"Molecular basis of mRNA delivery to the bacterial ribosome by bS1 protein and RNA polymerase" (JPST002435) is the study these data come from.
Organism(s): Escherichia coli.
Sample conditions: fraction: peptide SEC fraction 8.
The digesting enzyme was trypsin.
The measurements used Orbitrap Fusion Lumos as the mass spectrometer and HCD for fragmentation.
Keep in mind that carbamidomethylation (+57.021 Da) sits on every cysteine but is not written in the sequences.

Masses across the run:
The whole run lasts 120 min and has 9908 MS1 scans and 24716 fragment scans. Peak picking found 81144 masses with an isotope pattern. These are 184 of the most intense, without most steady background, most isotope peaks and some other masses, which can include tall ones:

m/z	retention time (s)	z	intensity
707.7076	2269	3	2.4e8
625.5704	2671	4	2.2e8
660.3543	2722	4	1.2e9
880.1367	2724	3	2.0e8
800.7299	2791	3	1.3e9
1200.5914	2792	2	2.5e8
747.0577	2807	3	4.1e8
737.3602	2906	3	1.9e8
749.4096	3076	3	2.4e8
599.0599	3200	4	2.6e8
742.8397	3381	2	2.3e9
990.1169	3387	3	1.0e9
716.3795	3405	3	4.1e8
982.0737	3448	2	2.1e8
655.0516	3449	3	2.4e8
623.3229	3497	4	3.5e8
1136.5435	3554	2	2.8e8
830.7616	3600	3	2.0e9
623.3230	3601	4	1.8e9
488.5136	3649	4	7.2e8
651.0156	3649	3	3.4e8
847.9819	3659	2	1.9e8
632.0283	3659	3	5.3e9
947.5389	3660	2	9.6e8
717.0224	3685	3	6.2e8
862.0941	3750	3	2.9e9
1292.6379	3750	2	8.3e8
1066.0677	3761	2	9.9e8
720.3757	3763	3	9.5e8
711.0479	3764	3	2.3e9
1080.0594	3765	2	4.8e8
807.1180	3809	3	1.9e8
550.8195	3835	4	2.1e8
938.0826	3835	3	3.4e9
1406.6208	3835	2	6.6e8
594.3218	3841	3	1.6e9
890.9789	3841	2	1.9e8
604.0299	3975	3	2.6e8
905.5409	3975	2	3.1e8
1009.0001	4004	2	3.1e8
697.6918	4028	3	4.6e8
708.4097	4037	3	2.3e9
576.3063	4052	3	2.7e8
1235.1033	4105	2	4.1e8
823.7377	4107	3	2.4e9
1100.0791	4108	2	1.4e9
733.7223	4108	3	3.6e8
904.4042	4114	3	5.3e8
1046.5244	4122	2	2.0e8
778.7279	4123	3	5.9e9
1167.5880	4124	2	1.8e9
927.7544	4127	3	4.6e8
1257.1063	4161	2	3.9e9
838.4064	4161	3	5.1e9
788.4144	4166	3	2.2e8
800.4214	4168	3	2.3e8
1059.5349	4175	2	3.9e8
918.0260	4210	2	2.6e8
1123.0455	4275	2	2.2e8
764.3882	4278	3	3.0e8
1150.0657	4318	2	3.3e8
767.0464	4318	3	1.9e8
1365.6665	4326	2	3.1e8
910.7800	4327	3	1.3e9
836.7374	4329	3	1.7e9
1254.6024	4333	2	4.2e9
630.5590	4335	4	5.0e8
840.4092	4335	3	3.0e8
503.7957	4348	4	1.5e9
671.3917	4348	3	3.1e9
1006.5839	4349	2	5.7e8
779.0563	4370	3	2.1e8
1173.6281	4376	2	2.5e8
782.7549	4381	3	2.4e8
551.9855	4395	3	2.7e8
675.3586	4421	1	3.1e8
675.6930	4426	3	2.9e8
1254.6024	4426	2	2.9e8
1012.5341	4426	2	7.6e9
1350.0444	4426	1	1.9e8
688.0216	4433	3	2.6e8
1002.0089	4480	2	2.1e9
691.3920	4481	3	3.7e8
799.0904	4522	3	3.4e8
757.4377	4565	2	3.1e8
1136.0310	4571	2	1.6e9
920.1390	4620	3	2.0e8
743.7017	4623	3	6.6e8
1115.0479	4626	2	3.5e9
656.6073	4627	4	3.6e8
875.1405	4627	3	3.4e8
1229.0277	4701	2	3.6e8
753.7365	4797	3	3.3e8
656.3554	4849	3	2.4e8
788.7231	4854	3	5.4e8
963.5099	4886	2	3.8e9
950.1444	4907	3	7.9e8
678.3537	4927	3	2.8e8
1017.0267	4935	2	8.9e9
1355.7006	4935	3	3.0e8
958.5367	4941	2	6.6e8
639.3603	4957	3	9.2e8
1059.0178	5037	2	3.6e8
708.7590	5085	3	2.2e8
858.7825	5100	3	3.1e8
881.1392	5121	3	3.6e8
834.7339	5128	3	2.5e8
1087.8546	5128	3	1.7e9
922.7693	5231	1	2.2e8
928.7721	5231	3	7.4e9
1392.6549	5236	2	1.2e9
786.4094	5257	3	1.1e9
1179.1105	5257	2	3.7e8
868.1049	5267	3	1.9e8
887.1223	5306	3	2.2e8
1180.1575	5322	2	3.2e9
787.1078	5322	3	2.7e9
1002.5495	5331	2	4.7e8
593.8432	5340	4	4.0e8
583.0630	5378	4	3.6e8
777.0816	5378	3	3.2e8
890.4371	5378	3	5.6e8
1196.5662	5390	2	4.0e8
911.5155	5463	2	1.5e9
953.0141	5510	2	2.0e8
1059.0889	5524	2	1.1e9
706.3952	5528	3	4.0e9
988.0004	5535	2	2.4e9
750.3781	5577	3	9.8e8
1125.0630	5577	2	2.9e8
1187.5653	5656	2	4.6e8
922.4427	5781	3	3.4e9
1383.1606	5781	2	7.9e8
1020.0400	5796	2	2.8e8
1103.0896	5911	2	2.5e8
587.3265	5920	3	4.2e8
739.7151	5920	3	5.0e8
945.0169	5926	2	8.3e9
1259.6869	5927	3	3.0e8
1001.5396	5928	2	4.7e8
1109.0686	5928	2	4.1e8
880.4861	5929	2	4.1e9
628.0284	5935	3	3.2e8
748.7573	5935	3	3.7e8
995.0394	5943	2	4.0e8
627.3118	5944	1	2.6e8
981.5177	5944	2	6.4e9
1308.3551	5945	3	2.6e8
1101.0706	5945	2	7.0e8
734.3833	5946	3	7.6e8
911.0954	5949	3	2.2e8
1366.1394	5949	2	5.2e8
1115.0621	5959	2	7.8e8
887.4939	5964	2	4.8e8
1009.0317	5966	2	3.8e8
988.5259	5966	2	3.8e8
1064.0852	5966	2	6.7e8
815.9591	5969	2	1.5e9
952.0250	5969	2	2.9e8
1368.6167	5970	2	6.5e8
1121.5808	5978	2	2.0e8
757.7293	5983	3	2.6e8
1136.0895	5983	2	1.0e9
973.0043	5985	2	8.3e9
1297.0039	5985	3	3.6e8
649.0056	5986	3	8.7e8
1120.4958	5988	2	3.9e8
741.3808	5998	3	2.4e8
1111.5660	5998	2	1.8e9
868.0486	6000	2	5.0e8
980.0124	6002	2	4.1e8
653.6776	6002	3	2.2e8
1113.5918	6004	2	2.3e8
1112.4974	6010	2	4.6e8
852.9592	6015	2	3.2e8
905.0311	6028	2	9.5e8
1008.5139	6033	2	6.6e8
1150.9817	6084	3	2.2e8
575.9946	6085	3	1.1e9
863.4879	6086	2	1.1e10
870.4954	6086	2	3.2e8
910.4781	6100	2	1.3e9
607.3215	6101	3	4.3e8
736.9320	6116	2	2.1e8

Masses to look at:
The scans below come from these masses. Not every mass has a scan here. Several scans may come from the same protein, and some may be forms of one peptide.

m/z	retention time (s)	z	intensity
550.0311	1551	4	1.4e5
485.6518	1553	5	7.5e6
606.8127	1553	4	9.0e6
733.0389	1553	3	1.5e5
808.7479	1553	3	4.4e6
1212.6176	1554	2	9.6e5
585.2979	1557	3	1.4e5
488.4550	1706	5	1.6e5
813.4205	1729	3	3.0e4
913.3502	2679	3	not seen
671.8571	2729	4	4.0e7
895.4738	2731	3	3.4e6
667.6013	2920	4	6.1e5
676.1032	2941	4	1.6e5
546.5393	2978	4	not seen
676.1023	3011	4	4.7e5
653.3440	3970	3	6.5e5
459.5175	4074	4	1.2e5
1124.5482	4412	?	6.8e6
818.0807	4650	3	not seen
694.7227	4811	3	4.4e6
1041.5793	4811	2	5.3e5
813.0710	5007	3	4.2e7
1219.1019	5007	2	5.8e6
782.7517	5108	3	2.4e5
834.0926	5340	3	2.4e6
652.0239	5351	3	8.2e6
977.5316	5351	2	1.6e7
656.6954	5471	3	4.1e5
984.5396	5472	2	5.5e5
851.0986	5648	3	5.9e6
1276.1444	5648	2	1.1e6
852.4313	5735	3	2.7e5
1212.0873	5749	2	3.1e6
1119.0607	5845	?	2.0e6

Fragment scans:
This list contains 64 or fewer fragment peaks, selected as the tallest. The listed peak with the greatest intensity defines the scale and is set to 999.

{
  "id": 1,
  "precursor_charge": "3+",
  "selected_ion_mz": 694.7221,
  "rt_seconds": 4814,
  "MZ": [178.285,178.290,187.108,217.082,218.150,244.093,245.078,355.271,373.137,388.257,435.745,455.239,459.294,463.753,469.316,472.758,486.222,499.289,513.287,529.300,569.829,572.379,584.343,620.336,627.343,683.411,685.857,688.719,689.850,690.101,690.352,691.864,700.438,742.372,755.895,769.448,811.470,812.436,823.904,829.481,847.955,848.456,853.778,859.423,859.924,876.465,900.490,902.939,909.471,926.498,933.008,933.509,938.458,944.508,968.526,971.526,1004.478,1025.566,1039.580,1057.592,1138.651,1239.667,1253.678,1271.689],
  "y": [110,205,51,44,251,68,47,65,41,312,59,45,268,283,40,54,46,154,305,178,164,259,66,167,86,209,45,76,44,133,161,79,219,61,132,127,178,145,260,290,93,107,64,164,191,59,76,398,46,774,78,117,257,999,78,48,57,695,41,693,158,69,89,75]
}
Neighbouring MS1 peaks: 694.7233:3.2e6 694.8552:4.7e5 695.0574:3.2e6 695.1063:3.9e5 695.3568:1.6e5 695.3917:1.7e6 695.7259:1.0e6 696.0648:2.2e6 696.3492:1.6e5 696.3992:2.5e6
Identified fragments: y(2)+ (218.150); y(4)+ (388.257); y(5)+ (459.294); y(6)+ (572.379); y(7)+ (700.438); y(8)+ (829.481); y(9)+ (944.508); y(9)++ (472.758); y(10)+ (1057.592); y(10)++ (529.300); y(12)+ (1271.689); b(3)+ (355.271); b(4)+ (469.316); b(5)+ (584.343); b(6)+ (683.411); b(7)+ (811.470); b(8)+ (926.498); b(8)++ (463.753); b(9)+ (1025.566); b(9)++ (513.287); b(10)+ (1138.651); b(10)++ (569.829); b(11)+ (1253.678); b(11)++ (627.343); b(12)++ (691.864); b(13)++ (755.895); b(14)++ (812.436); b(15)++ (847.955); b(16)++ (876.465); b(17)++ (933.008); b(18)++ (968.526); y(10)-H2O+ (1039.580); b(8)-NH3+ (909.471); b(8)-NH3++ (455.239); p-H2O+++ (688.719); internal DE-CO (217.082); internal QD (244.093); internal DE (245.078); internal DEQ (373.137); internal LDEQ (486.222); b(15)++ 13C (848.456); b(17)++ 13C (933.509)
Potential peptides: {"KLINDVQDVLDEQLAGLAK": "very high, 99%"}

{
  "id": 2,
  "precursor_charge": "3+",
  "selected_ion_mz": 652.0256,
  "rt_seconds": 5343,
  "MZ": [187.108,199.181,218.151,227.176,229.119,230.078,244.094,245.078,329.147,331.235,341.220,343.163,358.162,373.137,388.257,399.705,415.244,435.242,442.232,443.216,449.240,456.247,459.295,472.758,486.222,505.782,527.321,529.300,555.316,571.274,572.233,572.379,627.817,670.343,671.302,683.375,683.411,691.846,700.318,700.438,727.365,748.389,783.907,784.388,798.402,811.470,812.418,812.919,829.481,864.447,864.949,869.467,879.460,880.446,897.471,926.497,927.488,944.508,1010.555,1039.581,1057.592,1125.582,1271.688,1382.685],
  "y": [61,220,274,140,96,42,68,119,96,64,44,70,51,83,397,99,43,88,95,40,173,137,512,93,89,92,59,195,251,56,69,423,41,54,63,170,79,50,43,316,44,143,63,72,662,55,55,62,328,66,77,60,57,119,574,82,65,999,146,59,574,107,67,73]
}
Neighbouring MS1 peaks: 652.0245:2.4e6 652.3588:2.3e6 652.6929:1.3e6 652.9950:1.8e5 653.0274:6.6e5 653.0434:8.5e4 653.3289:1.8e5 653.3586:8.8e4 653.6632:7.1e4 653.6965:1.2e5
Relative to scan 1, this peptide measures about 128.09 Da lighter. Shared peaks include that scan's y(6)+, y(7)+, y(8)+, y(9)+, y(9)++, y(10)+, y(10)++ and y(12)+. Moved by the same mass: that scan's b(3)+ to 227.176 (b(2)+ here), b(4)+ to 341.220 (b(3)+ here), b(5)+ to 456.247 (b(4)+ here), b(6)+ to 555.316 (b(5)+ here), b(7)+ to 683.375 (b(6)+ here).
Identified fragments: y(2)+ (218.151); y(3)+ (331.235); y(4)+ (388.257); y(5)+ (459.295); y(6)+ (572.379); y(7)+ (700.438); y(8)+ (829.481); y(8)++ (415.244); y(9)+ (944.508); y(9)++ (472.758); y(10)+ (1057.592); y(10)++ (529.300); y(12)+ (1271.688); y(16)++ (864.447); b(2)+ (227.176); b(3)+ (341.220); b(4)+ (456.247); b(5)+ (555.316); b(6)+ (683.375); b(7)+ (798.402); b(8)+ (897.471); b(9)+ (1010.555); b(10)+ (1125.582); b(12)+ (1382.685); y(7)-NH3+ (683.411); y(8)-H2O+ (811.470); y(9)-H2O+ (926.497); y(9)-NH3+ (927.488); y(10)-H2O+ (1039.581); b(8)-H2O+ (879.460); b(8)-NH3+ (880.446); a(2)+ (199.181); a(5)+ (527.321); internal LD (229.119); internal ND (230.078); internal QD (244.094); internal DE (245.078); internal NDV (329.147); internal IND (343.163); internal LDE (358.162); internal DEQ (373.137); internal INDV (442.232); internal DVLD (443.216); internal LDEQ (486.222); y(16)++ 13C (864.949)
Potential peptides: {"LINDVQDVLDEQLAGLAK": "very high, 99%"}

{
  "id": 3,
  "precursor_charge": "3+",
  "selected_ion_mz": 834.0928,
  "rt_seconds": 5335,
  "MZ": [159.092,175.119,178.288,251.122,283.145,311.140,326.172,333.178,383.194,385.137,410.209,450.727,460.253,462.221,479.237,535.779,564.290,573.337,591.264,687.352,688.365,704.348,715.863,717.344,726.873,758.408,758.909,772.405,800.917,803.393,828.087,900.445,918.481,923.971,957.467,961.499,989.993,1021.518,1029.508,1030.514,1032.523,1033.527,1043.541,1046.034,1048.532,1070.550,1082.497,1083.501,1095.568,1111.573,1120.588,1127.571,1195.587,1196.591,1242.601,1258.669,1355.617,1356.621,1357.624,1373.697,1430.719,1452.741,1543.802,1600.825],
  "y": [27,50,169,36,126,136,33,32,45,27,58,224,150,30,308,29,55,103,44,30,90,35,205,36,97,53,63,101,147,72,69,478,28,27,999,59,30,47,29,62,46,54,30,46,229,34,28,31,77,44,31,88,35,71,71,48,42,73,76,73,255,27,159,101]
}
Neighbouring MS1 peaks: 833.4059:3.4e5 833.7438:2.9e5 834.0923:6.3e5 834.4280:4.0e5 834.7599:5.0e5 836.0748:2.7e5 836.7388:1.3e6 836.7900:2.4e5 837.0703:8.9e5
Identified fragments: y(1)+ (175.119); y(4)+ (460.253); y(5)+ (573.337); y(6)+ (688.365); y(7)+ (803.393); y(8)+ (900.445); y(8)++ (450.727); y(9)+ (957.467); y(9)++ (479.237); y(10)+ (1070.550); y(10)++ (535.779); y(11)+ (1127.571); y(11)++ (564.290); y(12)+ (1242.601); y(14)+ (1452.741); y(14)++ (726.873); y(18)++ (923.971); y(20)++ (1046.034); y(21)++ (1095.568); b(2)+ (311.140); b(3)+ (410.209); b(8)+ (961.499); b(9)+ (1048.532); b(11)+ (1258.669); b(12)+ (1373.697); b(12)++ (687.352); b(13)+ (1430.719); b(13)++ (715.863); b(14)+ (1543.802); b(14)++ (772.405); b(15)+ (1600.825); b(15)++ (800.917); b(9)-H2O+ (1030.514); a(2)+ (283.145); p-H2O+++ (828.087); internal PLD (326.172); internal PLDG (383.194); internal GPDD (385.137)
Potential peptides: {"YFVLMGHLSPLDGIGPDDIGLDR": "very high, 99%"}

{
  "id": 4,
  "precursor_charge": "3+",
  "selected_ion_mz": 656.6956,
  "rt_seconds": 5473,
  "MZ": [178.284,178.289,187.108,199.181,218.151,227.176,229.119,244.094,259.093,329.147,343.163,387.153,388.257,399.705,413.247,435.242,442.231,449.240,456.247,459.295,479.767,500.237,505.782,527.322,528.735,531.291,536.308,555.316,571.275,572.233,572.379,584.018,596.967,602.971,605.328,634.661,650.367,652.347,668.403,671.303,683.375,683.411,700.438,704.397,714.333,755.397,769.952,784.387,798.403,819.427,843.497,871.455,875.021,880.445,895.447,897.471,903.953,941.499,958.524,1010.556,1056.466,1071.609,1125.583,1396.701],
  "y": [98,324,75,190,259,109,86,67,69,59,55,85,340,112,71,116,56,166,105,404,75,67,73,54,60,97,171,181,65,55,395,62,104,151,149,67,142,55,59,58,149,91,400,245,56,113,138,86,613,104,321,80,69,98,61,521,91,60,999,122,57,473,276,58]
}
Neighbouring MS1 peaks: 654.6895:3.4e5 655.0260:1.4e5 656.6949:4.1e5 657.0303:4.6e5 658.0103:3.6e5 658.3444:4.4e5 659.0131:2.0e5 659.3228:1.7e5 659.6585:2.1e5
Against scan 2, the neutral mass is about 14.01 Da heavier. The peaks in common include scan 2's b(8)+, b(9)+, b(10)+, y(2)+, y(4)+, y(5)+, y(6)+ and y(7)+. Moved by the same mass, divided by the ion's charge: scan 2's b(12)+ to 1396.701, y(8)+ to 843.497, y(9)+ to 958.524, y(9)++ to 479.767, y(10)+ to 1071.609.
Identified fragments: y(2)+ (218.151); y(4)+ (388.257); y(5)+ (459.295); y(6)+ (572.379); y(7)+ (700.438); y(8)+ (843.497); y(9)+ (958.524); y(9)++ (479.767); y(10)+ (1071.609); y(10)++ (536.308); y(16)++ (871.455); b(2)+ (227.176); b(4)+ (456.247); b(5)+ (555.316); b(6)+ (683.375); b(7)+ (798.403); b(8)+ (897.471); b(9)+ (1010.556); b(10)+ (1125.583); b(12)+ (1396.701); y(7)-NH3+ (683.411); y(8)-H2O++ (413.247); y(9)-NH3+ (941.499); b(8)-NH3+ (880.445); a(2)+ (199.181); a(5)+ (527.322); internal LD (229.119); internal QD (244.094); internal DE(+14.02) (259.093); internal NDV (329.147); internal IND (343.163); internal DE(+14.02)Q (387.153); internal INDV (442.231); internal LDE(+14.02)Q (500.237)
Potential peptides: {"LINDVQDVLDE(+14.02)QLAGLAK": "high, 90%"}

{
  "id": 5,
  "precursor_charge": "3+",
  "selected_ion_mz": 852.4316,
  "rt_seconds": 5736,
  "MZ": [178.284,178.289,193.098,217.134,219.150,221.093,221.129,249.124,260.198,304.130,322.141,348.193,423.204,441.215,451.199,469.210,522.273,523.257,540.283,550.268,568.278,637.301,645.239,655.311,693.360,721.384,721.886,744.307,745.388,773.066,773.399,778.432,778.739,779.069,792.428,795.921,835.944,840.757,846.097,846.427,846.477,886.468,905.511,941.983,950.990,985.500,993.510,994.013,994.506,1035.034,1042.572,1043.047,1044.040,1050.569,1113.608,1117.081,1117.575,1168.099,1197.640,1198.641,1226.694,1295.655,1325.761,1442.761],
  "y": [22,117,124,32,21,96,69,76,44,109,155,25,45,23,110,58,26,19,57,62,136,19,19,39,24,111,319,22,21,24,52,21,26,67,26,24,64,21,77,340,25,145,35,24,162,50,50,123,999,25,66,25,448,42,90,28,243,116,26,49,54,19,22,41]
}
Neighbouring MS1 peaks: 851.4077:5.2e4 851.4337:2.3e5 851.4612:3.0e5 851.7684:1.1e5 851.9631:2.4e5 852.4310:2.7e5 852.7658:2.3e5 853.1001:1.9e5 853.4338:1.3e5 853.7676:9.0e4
Identified fragments: y(2)+ (260.198); y(5)+ (693.360); y(6)+ (792.428); y(7)+ (905.511); y(8)+ (1042.572); y(9)+ (1113.608); y(10)+ (1226.694); y(11)+ (1325.761); y(13)++ (778.432); y(14)++ (835.944); y(15)++ (886.468); y(16)++ (950.990); y(17)++ (994.506); y(18)++ (1044.040); y(19)++ (1117.575); y(19)+++ (745.388); y(20)++ (1168.099); y(20)+++ (779.069); b(2)+ (221.093); b(3)+ (322.141); b(4)+ (469.210); b(5)+ (568.278); b(6)+ (655.311); y(16)-H2O++ (941.983); y(17)-H2O++ (985.500); y(18)-H2O++ (1035.034); b(3)-H2O+ (304.130); b(4)-H2O+ (451.199); b(5)-H2O+ (550.268); b(6)-H2O+ (637.301); a(2)+ (193.098); a(4)+ (441.215); a(5)+ (540.283); p-H2O+++ (846.427); internal TF-CO (221.129); internal TF (249.124); internal TFV (348.193)
Potential peptides: {"GYTFVSETDTEVIAHLVNW(+3.99)ELK": "high, 85%"}

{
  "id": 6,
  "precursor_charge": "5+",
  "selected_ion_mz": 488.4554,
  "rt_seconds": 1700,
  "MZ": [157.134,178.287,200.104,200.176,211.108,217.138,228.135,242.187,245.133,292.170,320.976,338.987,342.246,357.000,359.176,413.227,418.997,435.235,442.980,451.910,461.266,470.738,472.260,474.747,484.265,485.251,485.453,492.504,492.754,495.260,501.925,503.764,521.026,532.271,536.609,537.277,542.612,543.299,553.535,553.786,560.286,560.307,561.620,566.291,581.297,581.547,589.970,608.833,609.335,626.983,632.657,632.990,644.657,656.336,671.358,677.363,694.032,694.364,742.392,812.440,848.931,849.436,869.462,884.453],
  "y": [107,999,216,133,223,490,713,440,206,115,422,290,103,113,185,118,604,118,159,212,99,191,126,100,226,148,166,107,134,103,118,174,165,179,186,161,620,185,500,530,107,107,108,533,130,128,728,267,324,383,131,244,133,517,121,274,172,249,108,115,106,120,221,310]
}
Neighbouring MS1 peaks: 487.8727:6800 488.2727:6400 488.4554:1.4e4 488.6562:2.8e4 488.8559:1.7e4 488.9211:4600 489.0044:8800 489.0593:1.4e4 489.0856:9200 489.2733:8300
Identified fragments: y(3)+ (413.227); y(4)+ (484.265); y(8)+ (812.440); y(9)+ (869.462); y(9)++ (435.235); y(10)++ (503.764); y(11)++ (560.307); y(12)++ (608.833); y(13)++ (677.363); y(13)+++ (451.910); y(15)+++ (542.612); y(16)++ (848.931); y(16)+++ (566.291); y(17)++ (884.453); y(17)+++ (589.970); y(18)+++ (632.657); y(19)+++ (656.336); y(20)+++ (694.032); b(2)+ (228.135); b(3)+ (359.176); b(4)+ (472.260); b(5)+ (543.299); b(6)+ (671.358); b(7)+ (742.392); b(2)-NH3+ (211.108); internal AQ (200.104); internal ML-CO (217.138); internal ML (245.133); y(12)++ 13C (609.335); y(18)+++ 13C (632.990); y(20)+++ 13C (694.364); y(16)++ 13C (849.436)
Potential peptides: {"VQMLAQAAE(+14.02)EHPLHGGTGIAHTR": "low, 45%", "VQMLAQAAEE(+14.02)HPLHGGTGIAHTR": "low, 45%"}
Too few site-determining ions to place the modification firmly.

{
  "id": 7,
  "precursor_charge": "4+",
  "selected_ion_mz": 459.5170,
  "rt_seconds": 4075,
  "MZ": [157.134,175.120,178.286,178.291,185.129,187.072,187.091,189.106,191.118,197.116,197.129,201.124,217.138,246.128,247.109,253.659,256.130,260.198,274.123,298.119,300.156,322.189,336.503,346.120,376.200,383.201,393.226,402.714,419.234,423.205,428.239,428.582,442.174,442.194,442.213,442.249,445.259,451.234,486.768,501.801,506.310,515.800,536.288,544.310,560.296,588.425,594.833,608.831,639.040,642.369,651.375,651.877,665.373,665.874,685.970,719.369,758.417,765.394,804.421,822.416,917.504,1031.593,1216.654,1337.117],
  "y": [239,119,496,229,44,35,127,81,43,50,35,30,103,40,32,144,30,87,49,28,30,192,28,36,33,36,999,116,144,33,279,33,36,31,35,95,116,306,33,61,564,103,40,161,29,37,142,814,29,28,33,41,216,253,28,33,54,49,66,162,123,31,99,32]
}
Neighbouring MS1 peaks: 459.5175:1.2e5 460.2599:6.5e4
Identified fragments: y(1)+ (175.120); y(2)+ (322.189); y(3)+ (393.226); y(3)++ (197.116); y(4)+ (506.310); y(4)++ (253.659); b(7)+ (804.421); b(7)++ (402.714); b(8)+ (917.504); b(9)++ (515.800); b(10)++ (544.310); b(11)+ (1216.654); b(11)++ (608.831); b(12)++ (665.373); y(3)-NH3+ (376.200); a(2)+ (217.138); internal AL-CO (157.134); internal AL (185.129); internal GE (187.072); internal IGE (300.156); b(12)++ 13C (665.874)
Potential peptides: {"MILHTHALIGEILAFR": "very high, 99%"}

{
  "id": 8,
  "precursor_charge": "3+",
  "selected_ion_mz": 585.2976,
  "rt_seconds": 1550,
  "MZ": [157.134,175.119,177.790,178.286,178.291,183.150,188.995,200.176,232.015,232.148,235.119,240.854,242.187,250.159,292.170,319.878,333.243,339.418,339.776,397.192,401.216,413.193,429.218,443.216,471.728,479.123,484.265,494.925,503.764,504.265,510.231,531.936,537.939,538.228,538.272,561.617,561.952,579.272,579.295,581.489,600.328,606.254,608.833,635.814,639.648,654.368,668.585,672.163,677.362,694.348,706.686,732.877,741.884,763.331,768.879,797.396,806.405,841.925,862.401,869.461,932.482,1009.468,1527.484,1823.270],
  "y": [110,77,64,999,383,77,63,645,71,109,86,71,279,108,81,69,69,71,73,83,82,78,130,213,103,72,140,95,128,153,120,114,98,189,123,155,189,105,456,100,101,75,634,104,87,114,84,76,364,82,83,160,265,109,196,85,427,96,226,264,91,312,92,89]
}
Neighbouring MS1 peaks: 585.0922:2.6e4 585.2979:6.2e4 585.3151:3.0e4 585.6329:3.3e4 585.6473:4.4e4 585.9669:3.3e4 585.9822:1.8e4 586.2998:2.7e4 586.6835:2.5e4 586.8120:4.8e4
Identified fragments: y(1)+ (175.119); y(4)+ (484.265); y(6)+ (654.368); y(9)+ (869.461); y(10)++ (503.764); y(12)++ (608.833); y(13)++ (677.362); y(14)++ (741.884); y(14)+++ (494.925); y(15)++ (806.405); y(15)+++ (537.939); y(16)++ (841.925); y(16)+++ (561.617); b(5)+ (538.228); b(8)++ (443.216); b(9)++ (471.728); b(12)++ (579.272); b(13)++ (635.814); y(14)-H2O++ (732.877); y(15)-H2O++ (797.396); a(5)+ (510.231); p-H2O+++ (579.295); y(10)++ 13C (504.265); y(15)+++ 13C (538.272); y(16)+++ 13C (561.952)
Potential peptides: {"AAEEHPLHGGTGIAHTR": "very high, 99%"}

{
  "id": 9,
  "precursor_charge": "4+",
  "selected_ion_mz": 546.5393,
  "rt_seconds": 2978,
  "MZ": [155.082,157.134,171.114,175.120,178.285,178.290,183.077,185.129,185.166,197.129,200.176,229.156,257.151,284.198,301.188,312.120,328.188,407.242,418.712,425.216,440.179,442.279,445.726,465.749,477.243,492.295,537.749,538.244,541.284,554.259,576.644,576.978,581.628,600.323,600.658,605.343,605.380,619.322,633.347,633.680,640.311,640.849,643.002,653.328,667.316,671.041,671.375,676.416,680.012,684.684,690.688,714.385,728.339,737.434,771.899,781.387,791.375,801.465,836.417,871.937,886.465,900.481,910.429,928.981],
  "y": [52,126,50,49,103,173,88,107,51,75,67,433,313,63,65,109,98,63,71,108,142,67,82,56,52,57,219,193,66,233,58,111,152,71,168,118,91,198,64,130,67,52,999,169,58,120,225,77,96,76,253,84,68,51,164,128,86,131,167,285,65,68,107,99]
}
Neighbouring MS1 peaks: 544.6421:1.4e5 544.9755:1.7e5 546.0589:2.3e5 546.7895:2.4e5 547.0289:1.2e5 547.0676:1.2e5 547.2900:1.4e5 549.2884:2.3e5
Identified fragments: y(1)+ (175.120); y(4)+ (492.295); y(5)+ (605.380); y(6)+ (676.416); y(7)++ (407.242); y(11)++ (640.849); y(12)++ (714.385); y(13)++ (771.899); y(14)++ (836.417); y(15)++ (871.937); y(15)+++ (581.628); y(16)+++ (619.322); y(17)+++ (643.002); y(18)+++ (690.688); b(2)+ (257.151); b(3)+ (328.188); a(2)+ (229.156); internal AL-CO (157.134); internal LG (171.114); internal AL (185.129)
Potential peptides: {"IE(+14.02)ALAEDFSDKHHALFLGR": "high, 90%"}

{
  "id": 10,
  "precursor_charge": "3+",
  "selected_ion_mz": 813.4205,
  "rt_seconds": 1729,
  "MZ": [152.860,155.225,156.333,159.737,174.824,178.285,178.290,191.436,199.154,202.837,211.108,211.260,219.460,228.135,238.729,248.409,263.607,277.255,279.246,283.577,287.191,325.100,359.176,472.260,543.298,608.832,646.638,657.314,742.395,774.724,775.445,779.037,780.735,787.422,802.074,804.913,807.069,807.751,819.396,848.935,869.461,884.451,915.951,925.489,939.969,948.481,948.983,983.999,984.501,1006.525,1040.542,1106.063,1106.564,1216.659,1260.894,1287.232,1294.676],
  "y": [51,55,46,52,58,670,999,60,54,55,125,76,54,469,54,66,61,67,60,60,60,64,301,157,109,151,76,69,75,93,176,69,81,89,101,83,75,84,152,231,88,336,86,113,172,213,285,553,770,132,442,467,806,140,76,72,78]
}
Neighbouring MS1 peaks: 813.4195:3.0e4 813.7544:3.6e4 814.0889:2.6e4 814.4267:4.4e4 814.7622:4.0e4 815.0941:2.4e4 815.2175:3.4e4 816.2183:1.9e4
Identified fragments: y(9)+ (869.461); y(10)+ (1006.525); y(12)+ (1216.659); y(12)++ (608.832); y(16)++ (848.935); y(17)++ (884.451); y(18)++ (948.481); y(19)++ (983.999); y(20)++ (1040.542); y(21)++ (1106.063); b(2)+ (228.135); b(3)+ (359.176); b(4)+ (472.260); b(5)+ (543.298); b(7)+ (742.395); y(18)-NH3++ (939.969); b(2)-NH3+ (211.108); p-NH3+++ (807.751); y(18)++ 13C (948.983); y(19)++ 13C (984.501); y(21)++ 13C (1106.564)
Potential peptides: {"VQMLAQAAE(+14.02)EHPLHGGTGIAHTR": "very low, 20%", "VQMLAQAAEE(+14.02)HPLHGGTGIAHTR": "very low, 20%"}
Too few site-determining ions to place the modification firmly.

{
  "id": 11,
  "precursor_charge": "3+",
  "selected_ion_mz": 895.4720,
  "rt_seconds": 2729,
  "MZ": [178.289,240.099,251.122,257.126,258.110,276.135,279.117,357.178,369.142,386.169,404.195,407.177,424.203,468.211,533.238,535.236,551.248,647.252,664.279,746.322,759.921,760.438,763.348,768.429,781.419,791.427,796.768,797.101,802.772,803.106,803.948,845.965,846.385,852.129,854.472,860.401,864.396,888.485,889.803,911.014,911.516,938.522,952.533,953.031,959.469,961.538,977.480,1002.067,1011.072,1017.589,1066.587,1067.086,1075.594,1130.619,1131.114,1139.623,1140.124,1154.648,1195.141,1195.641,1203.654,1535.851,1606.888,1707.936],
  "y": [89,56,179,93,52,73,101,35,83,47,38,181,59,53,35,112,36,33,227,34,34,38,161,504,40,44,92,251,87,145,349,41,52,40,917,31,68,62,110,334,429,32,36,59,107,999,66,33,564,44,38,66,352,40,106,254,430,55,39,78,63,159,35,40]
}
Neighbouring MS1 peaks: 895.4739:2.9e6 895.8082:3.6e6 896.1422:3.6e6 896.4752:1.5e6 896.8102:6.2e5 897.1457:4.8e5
Identified fragments: y(7)+ (760.438); y(9)+ (1017.589); y(10)+ (1154.648); y(14)+ (1535.851); y(14)++ (768.429); y(15)+ (1606.888); y(15)++ (803.948); y(16)+ (1707.936); y(16)++ (854.472); y(17)++ (911.014); y(18)++ (961.538); y(19)++ (1011.072); y(20)++ (1075.594); y(21)++ (1139.623); y(22)++ (1203.654); y(22)+++ (802.772); b(2)+ (279.117); b(3)+ (407.177); b(4)+ (535.236); b(5)+ (664.279); b(6)+ (763.348); b(7)+ (864.396); b(8)+ (977.480); y(14)-NH3++ (759.921); y(16)-NH3++ (845.965); y(18)-H2O++ (952.533); y(18)-NH3++ (953.031); y(19)-H2O++ (1002.067); y(20)-H2O++ (1066.587); y(20)-NH3++ (1067.086); y(21)-H2O++ (1130.619); y(21)-NH3++ (1131.114); y(22)-NH3++ (1195.141); b(5)-NH3+ (647.252); b(6)-NH3+ (746.322); b(7)-H2O+ (846.385); b(8)-H2O+ (959.469); a(2)+ (251.122); p-NH3+++ (889.803); internal QE-H2O (240.099); internal QQ (257.126); internal QE (258.110); internal FQ (276.135); internal QEV (357.178); internal QQE (386.169); internal FQQ (404.195); internal FQQE (533.238); y(22)+++ 13C (803.106); y(17)++ 13C (911.516); y(21)++ 13C (1140.124); y(22)-NH3++ 13C (1195.641)
Potential peptides: {"MFQQEVTITAPNGLHTRPAAQFVK": "very high, 99%"}

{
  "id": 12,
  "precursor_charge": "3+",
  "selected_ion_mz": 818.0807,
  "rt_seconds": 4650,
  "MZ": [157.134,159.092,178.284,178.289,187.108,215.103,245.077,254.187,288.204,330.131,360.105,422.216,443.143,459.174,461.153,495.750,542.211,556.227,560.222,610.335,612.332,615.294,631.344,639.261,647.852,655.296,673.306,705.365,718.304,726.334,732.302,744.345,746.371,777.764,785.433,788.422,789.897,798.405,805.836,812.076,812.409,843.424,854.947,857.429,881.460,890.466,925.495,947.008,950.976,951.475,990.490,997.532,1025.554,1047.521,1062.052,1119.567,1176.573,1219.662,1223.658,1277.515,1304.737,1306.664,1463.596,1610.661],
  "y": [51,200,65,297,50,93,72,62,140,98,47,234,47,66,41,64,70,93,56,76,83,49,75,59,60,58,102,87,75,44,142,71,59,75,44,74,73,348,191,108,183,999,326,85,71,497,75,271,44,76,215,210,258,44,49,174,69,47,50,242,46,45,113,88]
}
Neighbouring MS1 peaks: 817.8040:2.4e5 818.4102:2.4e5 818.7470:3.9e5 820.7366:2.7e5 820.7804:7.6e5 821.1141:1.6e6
Identified fragments: -
Potential peptides: unknown

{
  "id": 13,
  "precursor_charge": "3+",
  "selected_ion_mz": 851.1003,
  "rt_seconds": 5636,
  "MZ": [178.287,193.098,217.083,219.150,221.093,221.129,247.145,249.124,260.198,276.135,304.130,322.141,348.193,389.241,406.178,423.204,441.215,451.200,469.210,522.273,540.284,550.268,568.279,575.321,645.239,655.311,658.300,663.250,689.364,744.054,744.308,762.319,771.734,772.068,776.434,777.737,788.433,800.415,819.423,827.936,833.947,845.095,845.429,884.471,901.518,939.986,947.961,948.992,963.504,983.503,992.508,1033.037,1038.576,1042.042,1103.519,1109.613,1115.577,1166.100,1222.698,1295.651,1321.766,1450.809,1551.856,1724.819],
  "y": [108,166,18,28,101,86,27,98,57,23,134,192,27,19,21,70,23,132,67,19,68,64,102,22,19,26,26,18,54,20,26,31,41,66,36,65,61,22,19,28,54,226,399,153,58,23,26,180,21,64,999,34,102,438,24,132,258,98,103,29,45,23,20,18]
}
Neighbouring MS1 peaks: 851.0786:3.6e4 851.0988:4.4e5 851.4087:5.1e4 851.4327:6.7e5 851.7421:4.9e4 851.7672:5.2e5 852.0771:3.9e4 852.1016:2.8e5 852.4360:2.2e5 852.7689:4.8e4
Relative to scan 5, this peptide measures about 3.99 Da lighter. The peaks in common include that scan's b(2)+, b(3)+, b(4)+, b(5)+, b(6)+ and y(2)+. Shifted by that mass: scan 5's y(5)+ to 689.364, y(6)+ to 788.433, y(7)+ to 901.518, y(8)+ to 1038.576, y(9)+ to 1109.613.
Identified fragments: y(2)+ (260.198); y(3)+ (389.241); y(4)+ (575.321); y(5)+ (689.364); y(6)+ (788.433); y(7)+ (901.518); y(8)+ (1038.576); y(9)+ (1109.613); y(10)+ (1222.698); y(11)+ (1321.766); y(12)+ (1450.809); y(13)+ (1551.856); y(13)++ (776.434); y(14)++ (833.947); y(15)++ (884.471); y(16)++ (948.992); y(17)++ (992.508); y(18)++ (1042.042); y(19)++ (1115.577); y(19)+++ (744.054); y(20)++ (1166.100); y(20)+++ (777.737); b(2)+ (221.093); b(3)+ (322.141); b(4)+ (469.210); b(5)+ (568.279); b(6)+ (655.311); y(16)-H2O++ (939.986); y(17)-H2O++ (983.503); y(18)-H2O++ (1033.037); b(3)-H2O+ (304.130); b(4)-H2O+ (451.200); b(5)-H2O+ (550.268); a(2)+ (193.098); a(4)+ (441.215); a(5)+ (540.284); p-H2O+++ (845.095); p-NH3+++ (845.429); internal SE (217.083); internal FV-CO (219.150); internal TF-CO (221.129); internal FV (247.145); internal TF (249.124); internal TFV (348.193)
Potential peptides: {"GYTFVSETDTEVIAHLVNWELK": "very high, 99%"}

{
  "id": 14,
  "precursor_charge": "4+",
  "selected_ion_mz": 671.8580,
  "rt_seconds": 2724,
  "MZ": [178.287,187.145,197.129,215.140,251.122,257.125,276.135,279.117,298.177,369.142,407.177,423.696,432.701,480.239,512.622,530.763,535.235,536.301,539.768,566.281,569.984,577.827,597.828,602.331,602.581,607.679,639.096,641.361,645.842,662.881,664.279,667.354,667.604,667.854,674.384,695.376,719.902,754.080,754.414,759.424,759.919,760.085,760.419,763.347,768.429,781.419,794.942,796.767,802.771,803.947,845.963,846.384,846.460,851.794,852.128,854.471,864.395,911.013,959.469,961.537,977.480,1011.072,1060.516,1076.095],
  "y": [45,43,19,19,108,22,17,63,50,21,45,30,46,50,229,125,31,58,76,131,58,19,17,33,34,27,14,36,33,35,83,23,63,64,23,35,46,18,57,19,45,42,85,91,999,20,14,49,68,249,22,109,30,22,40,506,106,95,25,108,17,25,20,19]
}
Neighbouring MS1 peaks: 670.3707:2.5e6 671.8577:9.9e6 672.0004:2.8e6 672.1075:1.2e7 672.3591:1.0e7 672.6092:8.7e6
Same neutral mass as scan 11, in a different charge state and at about the same time. Shared peaks include scan 11's b(8)+, y(14)++, y(15)++, y(16)++, y(17)++, y(18)++, y(19)++ and y(22)+++.
Identified fragments: y(3)++ (197.129); y(10)++ (577.827); y(12)++ (662.881); y(13)++ (719.902); y(14)++ (768.429); y(14)+++ (512.622); y(15)++ (803.947); y(15)+++ (536.301); y(16)++ (854.471); y(16)+++ (569.984); y(17)++ (911.013); y(17)+++ (607.679); y(18)++ (961.537); y(18)+++ (641.361); y(19)++ (1011.072); y(19)+++ (674.384); y(21)+++ (760.085); y(22)+++ (802.771); y(22)++++ (602.331); y(23)+++ (851.794); y(23)++++ (639.096); b(2)+ (279.117); b(3)+ (407.177); b(4)+ (535.235); b(5)+ (664.279); b(6)+ (763.347); b(7)+ (864.395); b(8)+ (977.480); y(14)-H2O++ (759.424); y(14)-NH3++ (759.919); y(15)-H2O++ (794.942); y(16)-NH3++ (845.963); b(7)-H2O+ (846.384); b(8)-H2O+ (959.469); b(9)-H2O+ (1060.516); a(2)+ (251.122); p-H2O++++ (667.354); p-NH3++++ (667.604); internal TI-CO (187.145); internal TI (215.140); internal QQ (257.125); internal FQ (276.135); y(22)++++ 13C (602.581); p-NH3++++ 13C (667.854); y(21)+++ 13C (760.419); y(16)-NH3++ 13C (846.460); y(23)+++ 13C (852.128)
Potential peptides: {"MFQQEVTITAPNGLHTRPAAQFVK": "very high, 99%"}

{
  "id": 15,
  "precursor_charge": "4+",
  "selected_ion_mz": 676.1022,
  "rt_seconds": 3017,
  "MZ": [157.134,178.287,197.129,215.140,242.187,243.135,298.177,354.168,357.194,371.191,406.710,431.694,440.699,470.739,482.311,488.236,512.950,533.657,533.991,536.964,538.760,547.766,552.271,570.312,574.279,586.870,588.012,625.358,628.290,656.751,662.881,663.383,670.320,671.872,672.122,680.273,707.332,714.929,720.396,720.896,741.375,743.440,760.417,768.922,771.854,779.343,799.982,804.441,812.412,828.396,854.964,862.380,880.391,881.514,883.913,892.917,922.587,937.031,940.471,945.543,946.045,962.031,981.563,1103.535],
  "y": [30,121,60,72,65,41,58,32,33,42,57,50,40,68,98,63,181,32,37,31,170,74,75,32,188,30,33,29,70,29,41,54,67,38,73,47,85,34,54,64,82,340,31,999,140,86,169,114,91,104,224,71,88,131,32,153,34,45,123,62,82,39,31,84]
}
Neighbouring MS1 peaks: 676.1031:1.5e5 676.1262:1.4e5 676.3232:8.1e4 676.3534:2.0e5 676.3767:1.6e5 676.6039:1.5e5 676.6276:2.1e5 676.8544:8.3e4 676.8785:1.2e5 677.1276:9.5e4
Identified fragments: y(3)++ (197.129); y(6)+ (663.383); y(12)++ (662.881); y(13)++ (720.396); y(14)++ (768.922); y(14)+++ (512.950); y(15)++ (804.441); y(16)++ (854.964); y(16)+++ (570.312); y(18)++ (962.031); y(21)+++ (760.417); b(5)+ (680.273); b(6)+ (779.343); b(7)+ (880.391); b(7)-H2O+ (862.380); y(13)++ 13C (720.896)
Potential peptides: {"M(+15.99)FQQEVTITAPN(+0.98)GLHTRPAAQFVK": "low, 40%"}

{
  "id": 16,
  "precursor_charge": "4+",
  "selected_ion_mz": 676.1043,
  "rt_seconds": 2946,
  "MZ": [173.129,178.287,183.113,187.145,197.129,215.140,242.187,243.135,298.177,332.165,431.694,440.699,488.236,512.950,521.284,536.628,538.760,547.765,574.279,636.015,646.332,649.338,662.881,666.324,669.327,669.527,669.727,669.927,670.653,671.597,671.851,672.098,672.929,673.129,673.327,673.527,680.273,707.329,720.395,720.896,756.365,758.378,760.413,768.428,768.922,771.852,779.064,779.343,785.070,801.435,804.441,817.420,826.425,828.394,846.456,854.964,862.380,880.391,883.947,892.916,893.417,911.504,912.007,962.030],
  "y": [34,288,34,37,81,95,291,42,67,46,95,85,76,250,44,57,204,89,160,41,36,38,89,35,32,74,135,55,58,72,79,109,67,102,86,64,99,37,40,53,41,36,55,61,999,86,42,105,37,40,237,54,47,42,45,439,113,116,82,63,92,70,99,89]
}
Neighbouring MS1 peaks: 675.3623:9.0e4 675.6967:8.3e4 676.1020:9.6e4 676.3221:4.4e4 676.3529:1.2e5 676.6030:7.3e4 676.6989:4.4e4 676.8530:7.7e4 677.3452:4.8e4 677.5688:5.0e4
Identified fragments: y(3)++ (197.129); y(12)++ (662.881); y(13)++ (720.395); y(14)++ (768.922); y(14)+++ (512.950); y(15)++ (804.441); y(15)+++ (536.628); y(16)++ (854.964); y(17)++ (911.504); y(18)++ (962.030); y(21)+++ (760.413); b(5)+ (680.273); b(6)+ (779.343); b(7)+ (880.391); y(16)-NH3++ (846.456); b(7)-H2O+ (862.380); p-H2O++++ (671.597); p-NH3++++ (671.851); internal TI-CO (187.145); internal TI (215.140); p-NH3++++ 13C (672.098); y(13)++ 13C (720.896); y(17)++ 13C (912.007)
Potential peptides: {"M(+15.99)FQQEVTITAPN(+0.98)GLHTRPAAQFVK": "moderate, 70%"}

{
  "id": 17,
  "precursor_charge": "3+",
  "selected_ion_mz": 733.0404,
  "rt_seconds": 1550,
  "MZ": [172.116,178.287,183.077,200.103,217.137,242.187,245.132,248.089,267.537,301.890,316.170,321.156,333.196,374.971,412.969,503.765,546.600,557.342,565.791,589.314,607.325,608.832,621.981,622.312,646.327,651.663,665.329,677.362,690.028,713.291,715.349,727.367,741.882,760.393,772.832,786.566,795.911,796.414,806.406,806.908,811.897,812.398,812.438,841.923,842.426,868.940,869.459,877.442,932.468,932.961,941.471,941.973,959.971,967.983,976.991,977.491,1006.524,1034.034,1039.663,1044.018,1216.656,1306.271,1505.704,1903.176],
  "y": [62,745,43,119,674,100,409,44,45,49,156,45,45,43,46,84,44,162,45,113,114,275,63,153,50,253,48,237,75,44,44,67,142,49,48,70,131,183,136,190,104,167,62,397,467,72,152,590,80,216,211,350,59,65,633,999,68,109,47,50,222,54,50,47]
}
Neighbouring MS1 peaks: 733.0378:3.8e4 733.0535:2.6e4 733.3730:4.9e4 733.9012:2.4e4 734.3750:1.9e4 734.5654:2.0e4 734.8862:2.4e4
Against scan 8, this peptide measures about 443.23 Da heavier. Recurring here: that scan's y(9)+, y(10)++, y(12)++, y(13)++, y(14)++, y(15)++ and y(16)++.
Identified fragments: y(8)+ (812.438); y(9)+ (869.459); y(10)+ (1006.524); y(10)++ (503.765); y(12)+ (1216.656); y(12)++ (608.832); y(13)++ (677.362); y(14)++ (741.882); y(15)++ (806.406); y(16)++ (841.923); y(17)++ (877.442); y(18)++ (941.471); y(19)++ (976.991); y(19)+++ (651.663); b(2)+ (245.132); b(3)+ (316.170); b(7)+ (715.349); y(18)-H2O++ (932.468); y(18)-NH3++ (932.961); y(19)-H2O++ (967.983); a(2)+ (217.137); p-NH3+++ (727.367); internal AQ (200.103); y(15)++ 13C (806.908); y(16)++ 13C (842.426); y(18)++ 13C (941.973); y(19)++ 13C (977.491)
Potential peptides: {"MLAQAAEEHPLHGGTGIAHTR": "very high, 99%"}

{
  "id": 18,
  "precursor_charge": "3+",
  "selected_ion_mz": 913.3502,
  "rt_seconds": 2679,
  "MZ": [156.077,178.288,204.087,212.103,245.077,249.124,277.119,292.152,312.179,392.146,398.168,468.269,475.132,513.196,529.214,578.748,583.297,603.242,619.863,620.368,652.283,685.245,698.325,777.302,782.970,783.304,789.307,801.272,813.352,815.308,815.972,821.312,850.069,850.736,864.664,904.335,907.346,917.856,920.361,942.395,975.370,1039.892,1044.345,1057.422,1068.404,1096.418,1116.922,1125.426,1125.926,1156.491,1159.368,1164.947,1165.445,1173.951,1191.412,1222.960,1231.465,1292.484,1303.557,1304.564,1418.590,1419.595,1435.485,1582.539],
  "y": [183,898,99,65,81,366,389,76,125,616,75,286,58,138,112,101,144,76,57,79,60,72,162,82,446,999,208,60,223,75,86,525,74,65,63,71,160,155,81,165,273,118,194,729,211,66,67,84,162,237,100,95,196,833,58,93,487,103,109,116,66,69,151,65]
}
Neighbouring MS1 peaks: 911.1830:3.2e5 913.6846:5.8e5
Identified fragments: y(1)+ (156.077); y(2)+ (312.179); y(4)+ (468.269); y(5)+ (583.297); y(5)++ (292.152); y(6)+ (698.325); y(7)+ (813.352); y(8)+ (942.395); y(9)+ (1057.422); y(9)++ (529.214); y(10)+ (1156.491); y(10)++ (578.748); y(11)+ (1303.557); y(11)++ (652.283); y(12)+ (1418.590); y(16)++ (917.856); y(17)++ (975.370); y(18)++ (1039.892); y(19)++ (1068.404); y(20)++ (1125.426); y(21)++ (1173.951); y(21)+++ (782.970); y(22)++ (1231.465); y(22)+++ (821.312); b(2)+ (277.119); b(3)+ (392.146); b(5)+ (603.242); b(7)+ (789.307); b(8)+ (904.335); b(11)+ (1191.412); b(13)+ (1435.485); b(14)+ (1582.539); y(21)-H2O++ (1164.947); y(21)-NH3++ (1165.445); y(22)-NH3++ (1222.960); a(2)+ (249.124); p-H2O+++ (907.346); internal PN (212.103); internal ED (245.077); internal PNGE (398.168); internal DDED (475.132); internal PNGED (513.196); y(21)+++ 13C (783.304); y(20)++ 13C (1125.926); y(11)+ 13C (1304.564); y(12)+ 13C (1419.595)
Potential peptides: {"FEDPNGEDGDDEDFVDEDDDGVRH": "very high, 99%"}

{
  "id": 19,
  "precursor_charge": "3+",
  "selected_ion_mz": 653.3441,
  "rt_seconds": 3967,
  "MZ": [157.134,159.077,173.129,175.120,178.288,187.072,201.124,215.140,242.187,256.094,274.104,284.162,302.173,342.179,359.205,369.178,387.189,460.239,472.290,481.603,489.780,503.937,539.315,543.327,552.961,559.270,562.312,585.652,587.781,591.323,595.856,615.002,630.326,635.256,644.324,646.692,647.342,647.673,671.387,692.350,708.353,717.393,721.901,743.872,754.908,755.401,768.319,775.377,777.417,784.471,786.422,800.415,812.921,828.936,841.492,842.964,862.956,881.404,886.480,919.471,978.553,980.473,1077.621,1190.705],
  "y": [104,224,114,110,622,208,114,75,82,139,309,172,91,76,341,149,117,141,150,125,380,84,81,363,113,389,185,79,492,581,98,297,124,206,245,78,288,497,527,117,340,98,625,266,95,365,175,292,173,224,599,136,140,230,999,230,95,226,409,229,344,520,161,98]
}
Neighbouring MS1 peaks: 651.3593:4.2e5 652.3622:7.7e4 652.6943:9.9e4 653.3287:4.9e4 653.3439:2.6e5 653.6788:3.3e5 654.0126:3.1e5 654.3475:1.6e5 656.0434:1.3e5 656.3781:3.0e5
Identified fragments: y(1)+ (175.120); y(3)+ (359.205); y(4)+ (472.290); y(5)+ (543.327); y(6)+ (671.387); y(7)+ (784.471); y(8)+ (841.492); y(9)+ (978.553); y(9)++ (489.780); y(10)+ (1077.621); y(10)++ (539.315); y(11)+ (1190.705); y(11)++ (595.856); y(13)++ (721.901); y(14)++ (786.422); y(15)++ (842.964); y(15)+++ (562.312); y(16)++ (886.480); y(16)+++ (591.323); y(17)+++ (615.002); b(2)+ (187.072); b(3)+ (274.104); b(4)+ (387.189); b(7)+ (768.319); b(8)+ (881.404); b(9)+ (980.473); b(10)++ (559.270); b(11)++ (587.781); b(12)++ (644.324); b(13)++ (708.353); b(14)++ (743.872); b(15)++ (800.415); y(3)-NH3+ (342.179); y(14)-H2O++ (777.417); b(3)-H2O+ (256.094); b(4)-H2O+ (369.178); a(2)+ (159.077); p-H2O+++ (647.342); p-NH3+++ (647.673); internal SI-CO (173.129); internal SI (201.124)
Potential peptides: {"DASIEHDIVHGLQALPSR": "very high, 99%"}

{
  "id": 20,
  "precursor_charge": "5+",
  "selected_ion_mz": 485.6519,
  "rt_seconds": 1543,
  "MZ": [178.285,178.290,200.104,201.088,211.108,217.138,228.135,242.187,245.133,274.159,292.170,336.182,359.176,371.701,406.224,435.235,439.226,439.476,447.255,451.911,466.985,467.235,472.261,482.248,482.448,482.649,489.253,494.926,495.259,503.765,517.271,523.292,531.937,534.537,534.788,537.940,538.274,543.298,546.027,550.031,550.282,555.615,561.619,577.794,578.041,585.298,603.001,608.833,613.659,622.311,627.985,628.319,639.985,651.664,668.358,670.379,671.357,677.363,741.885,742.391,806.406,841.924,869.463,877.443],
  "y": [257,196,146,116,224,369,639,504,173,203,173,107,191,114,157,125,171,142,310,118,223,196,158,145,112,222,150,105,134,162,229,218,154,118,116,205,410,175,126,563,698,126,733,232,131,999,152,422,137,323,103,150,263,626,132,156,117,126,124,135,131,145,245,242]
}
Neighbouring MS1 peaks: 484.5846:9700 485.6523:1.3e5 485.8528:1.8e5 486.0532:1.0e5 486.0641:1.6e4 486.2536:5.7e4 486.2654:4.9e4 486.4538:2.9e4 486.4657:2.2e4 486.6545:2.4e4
Relative to scan 17, this peptide measures about 227.12 Da heavier. The two peak together, so the shorter may have broken off the longer in the ion source. Shared peaks include scan 17's y(10)++, y(12)++, y(13)++, y(14)++, y(15)++, y(16)++, y(17)++ and y(19)+++. Shifted by that mass: scan 17's b(2)+ to 472.261 (b(4)+ here), b(3)+ to 543.298 (b(5)+ here).
Identified fragments: y(9)+ (869.463); y(9)++ (435.235); y(10)++ (503.765); y(10)+++ (336.182); y(12)++ (608.833); y(12)+++ (406.224); y(13)++ (677.363); y(13)+++ (451.911); y(14)++ (741.885); y(14)+++ (494.926); y(15)++ (806.406); y(15)+++ (537.940); y(16)++ (841.924); y(16)+++ (561.619); y(17)++ (877.443); y(17)+++ (585.298); y(18)+++ (627.985); y(19)+++ (651.664); b(2)+ (228.135); b(3)+ (359.176); b(4)+ (472.261); b(5)+ (543.298); b(6)+ (671.357); b(7)+ (742.391); b(15)+++ (538.274); y(4)-NH3+ (467.235); y(13)-H2O++ (668.358); b(2)-NH3+ (211.108); p-NH3^5 (482.248); internal AQ (200.104); internal AE (201.088); internal ML-CO (217.138); internal ML (245.133); p-NH3^5 13C (482.448); p-NH3^5 13C2 (482.649); y(14)+++ 13C (495.259); y(18)+++ 13C (628.319)
Potential peptides: {"VQMLAQAAEEHPLHGGTGIAHTR": "very high, 99%"}

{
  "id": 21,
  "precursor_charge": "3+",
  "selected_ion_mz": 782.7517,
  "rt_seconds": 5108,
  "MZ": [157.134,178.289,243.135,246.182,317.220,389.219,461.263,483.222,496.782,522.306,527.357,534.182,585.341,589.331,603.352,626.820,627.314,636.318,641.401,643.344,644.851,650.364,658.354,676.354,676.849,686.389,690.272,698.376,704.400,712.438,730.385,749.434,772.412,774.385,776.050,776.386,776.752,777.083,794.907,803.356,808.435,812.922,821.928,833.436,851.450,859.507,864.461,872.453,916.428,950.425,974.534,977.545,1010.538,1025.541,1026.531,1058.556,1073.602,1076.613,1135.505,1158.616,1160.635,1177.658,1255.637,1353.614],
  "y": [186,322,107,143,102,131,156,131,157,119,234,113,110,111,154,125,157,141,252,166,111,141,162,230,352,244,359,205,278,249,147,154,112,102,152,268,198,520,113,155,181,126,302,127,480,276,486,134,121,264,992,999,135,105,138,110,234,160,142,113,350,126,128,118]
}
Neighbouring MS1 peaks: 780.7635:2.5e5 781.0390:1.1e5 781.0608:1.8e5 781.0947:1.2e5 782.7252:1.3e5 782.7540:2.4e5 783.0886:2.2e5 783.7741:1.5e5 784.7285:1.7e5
Identified fragments: y(2)+ (246.182); y(3)+ (317.220); y(5)+ (527.357); y(6)+ (641.401); y(7)+ (712.438); y(8)+ (859.507); y(9)+ (974.534); y(10)+ (1073.602); y(11)+ (1160.635); y(12)++ (644.851); y(16)++ (821.928); y(17)++ (872.453); b(3)+ (389.219); b(5)+ (603.352); b(6)+ (704.400); b(10)+ (1058.556); y(16)-H2O++ (812.922); b(5)-H2O+ (585.341); b(6)-H2O+ (686.389); b(12)-H2O+ (1255.637); p-H2O+++ (776.752); p-NH3+++ (777.083); internal PAGEQ (483.222)
Potential peptides: {"QFLTLTPAGEQSVDFANPLAVK": "very high, 99%"}

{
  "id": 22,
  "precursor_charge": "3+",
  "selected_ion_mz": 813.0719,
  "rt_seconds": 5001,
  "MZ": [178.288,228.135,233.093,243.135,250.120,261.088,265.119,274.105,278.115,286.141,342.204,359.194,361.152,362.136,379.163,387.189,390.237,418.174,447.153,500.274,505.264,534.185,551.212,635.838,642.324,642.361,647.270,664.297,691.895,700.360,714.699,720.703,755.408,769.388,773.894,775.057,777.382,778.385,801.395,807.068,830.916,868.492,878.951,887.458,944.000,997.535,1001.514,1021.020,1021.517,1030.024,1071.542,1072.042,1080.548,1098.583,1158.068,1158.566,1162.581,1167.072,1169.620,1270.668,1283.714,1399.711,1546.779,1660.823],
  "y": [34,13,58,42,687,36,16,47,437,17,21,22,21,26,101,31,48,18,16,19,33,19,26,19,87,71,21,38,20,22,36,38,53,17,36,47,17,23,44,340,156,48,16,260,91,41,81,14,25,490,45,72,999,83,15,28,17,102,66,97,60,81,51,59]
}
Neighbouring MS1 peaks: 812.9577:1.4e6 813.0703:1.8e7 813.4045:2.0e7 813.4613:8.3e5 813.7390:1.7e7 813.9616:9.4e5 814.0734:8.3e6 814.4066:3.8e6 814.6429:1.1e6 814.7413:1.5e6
Identified fragments: y(4)+ (390.237); y(5)+ (505.264); y(6)+ (642.324); y(7)+ (755.408); y(8)+ (868.492); y(9)+ (997.535); y(10)+ (1098.583); y(11)+ (1169.620); y(12)+ (1270.668); y(12)++ (635.838); y(13)+ (1399.711); y(13)++ (700.360); y(14)+ (1546.779); y(14)++ (773.894); y(15)+ (1660.823); y(15)++ (830.916); y(16)++ (887.458); y(17)++ (944.000); y(18)++ (1001.514); y(19)++ (1030.024); y(20)++ (1080.548); y(20)+++ (720.703); y(21)+++ (775.057); b(2)+ (278.115); b(3)+ (379.163); b(5)+ (551.212); b(6)+ (664.297); b(7)+ (777.382); y(16)-NH3++ (878.951); y(19)-H2O++ (1021.020); y(19)-NH3++ (1021.517); y(20)-H2O++ (1071.542); y(20)-NH3++ (1072.042); b(2)-NH3+ (261.088); b(3)-H2O+ (361.152); b(3)-NH3+ (362.136); b(4)-H2O+ (418.174); b(5)-NH3+ (534.185); b(6)-NH3+ (647.270); a(2)+ (250.120); p-H2O+++ (807.068); internal LN (228.135); internal EL (243.135); internal YT (265.119); internal TGD (274.105); internal GDI (286.141); internal DIL (342.204); internal TGDI (387.189)
Potential peptides: {"NYTGDILNFETATELLHDSGVK": "very high, 99%"}

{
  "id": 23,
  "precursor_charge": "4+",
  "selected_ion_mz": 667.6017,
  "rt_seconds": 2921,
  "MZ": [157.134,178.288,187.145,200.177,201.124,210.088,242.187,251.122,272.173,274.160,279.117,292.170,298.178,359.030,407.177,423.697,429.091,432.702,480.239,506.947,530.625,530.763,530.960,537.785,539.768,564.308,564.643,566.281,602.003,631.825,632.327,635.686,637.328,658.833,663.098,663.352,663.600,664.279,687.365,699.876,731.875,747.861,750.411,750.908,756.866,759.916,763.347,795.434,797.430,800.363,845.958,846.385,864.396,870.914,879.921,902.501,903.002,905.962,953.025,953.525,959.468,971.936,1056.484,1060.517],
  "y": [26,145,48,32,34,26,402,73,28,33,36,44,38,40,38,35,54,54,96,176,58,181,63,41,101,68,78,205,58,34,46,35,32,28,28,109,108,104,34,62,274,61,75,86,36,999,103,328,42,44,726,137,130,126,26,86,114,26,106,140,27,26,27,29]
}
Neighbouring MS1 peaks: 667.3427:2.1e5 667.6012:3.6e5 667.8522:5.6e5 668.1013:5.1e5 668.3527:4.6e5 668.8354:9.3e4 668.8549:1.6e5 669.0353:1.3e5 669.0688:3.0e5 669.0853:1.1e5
Identified fragments: -
Potential peptides: not identified

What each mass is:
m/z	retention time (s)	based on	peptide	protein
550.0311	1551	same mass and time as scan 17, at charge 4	MLAQAAEEHPLHGGTGIAHTR	glmS
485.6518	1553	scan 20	VQMLAQAAEEHPLHGGTGIAHTR	glmS
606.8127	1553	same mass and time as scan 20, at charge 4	VQMLAQAAEEHPLHGGTGIAHTR	glmS
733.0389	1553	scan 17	MLAQAAEEHPLHGGTGIAHTR	glmS
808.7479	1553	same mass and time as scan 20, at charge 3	VQMLAQAAEEHPLHGGTGIAHTR	glmS
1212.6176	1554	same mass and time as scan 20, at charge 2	VQMLAQAAEEHPLHGGTGIAHTR	glmS
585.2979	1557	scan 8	AAEEHPLHGGTGIAHTR	glmS
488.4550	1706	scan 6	VQMLAQAAE(+14.02)EHPLHGGTGIAHTR (site uncertain)	glmS
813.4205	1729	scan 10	VQMLAQAAE(+14.02)EHPLHGGTGIAHTR (only a guess)	glmS, if the peptide is right
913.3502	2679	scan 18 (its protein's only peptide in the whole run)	FEDPNGEDGDDEDFVDEDDDGVRH	rraB (rests on one peptide)
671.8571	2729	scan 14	MFQQEVTITAPNGLHTRPAAQFVK	ptsH
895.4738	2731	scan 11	MFQQEVTITAPNGLHTRPAAQFVK	ptsH
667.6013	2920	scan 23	unassigned	-
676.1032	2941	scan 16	M(+15.99)FQQEVTITAPN(+0.98)GLHTRPAAQFVK (uncertain)	ptsH, if the peptide is right
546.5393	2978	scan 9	IE(+14.02)ALAEDFSDKHHALFLGR	glmS
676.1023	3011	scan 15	M(+15.99)FQQEVTITAPN(+0.98)GLHTRPAAQFVK (only a guess)	ptsH, if the peptide is right
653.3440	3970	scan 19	DASIEHDIVHGLQALPSR	glmS
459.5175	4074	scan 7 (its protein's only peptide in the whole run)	MILHTHALIGEILAFR	cecR (rests on one peptide)
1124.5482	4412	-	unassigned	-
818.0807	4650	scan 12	unassigned	-
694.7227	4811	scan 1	KLINDVQDVLDEQLAGLAK	dhaK
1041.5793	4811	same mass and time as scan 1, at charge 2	KLINDVQDVLDEQLAGLAK	dhaK
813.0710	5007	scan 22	NYTGDILNFETATELLHDSGVK	dhaK
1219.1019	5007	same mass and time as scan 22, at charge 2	NYTGDILNFETATELLHDSGVK	dhaK
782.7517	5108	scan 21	QFLTLTPAGEQSVDFANPLAVK	rlmF
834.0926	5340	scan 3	YFVLMGHLSPLDGIGPDDIGLDR	recR
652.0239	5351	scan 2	LINDVQDVLDEQLAGLAK	dhaK
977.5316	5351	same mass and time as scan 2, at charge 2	LINDVQDVLDEQLAGLAK	dhaK
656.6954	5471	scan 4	LINDVQDVLDE(+14.02)QLAGLAK	dhaK
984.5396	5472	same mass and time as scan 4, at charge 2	LINDVQDVLDE(+14.02)QLAGLAK	dhaK
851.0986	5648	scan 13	GYTFVSETDTEVIAHLVNWELK	glmS
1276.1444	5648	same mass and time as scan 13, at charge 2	GYTFVSETDTEVIAHLVNWELK	glmS
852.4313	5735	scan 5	GYTFVSETDTEVIAHLVNW(+3.99)ELK	glmS
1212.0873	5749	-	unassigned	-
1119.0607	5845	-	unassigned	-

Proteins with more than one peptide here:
- Scans 1, 2, 4 and 22: 3 peptides of PEP-dependent dihydroxyacetone kinase, dihydroxyacetone-binding subunit DhaK (dhaK, P76015). These scans cover residues 3-21 and 105-126 of its 356 residues.
- Scans 5, 6, 8, 9, 13, 17, 19 and 20: 6 peptides of Glutamine--fructose-6-phosphate aminotransferase [isomerizing] (glmS, Q8XEG2). These scans cover residues 52-74, 116-137, 427-444 and 455-473 of its 609 residues. Scan 10 may belong here too.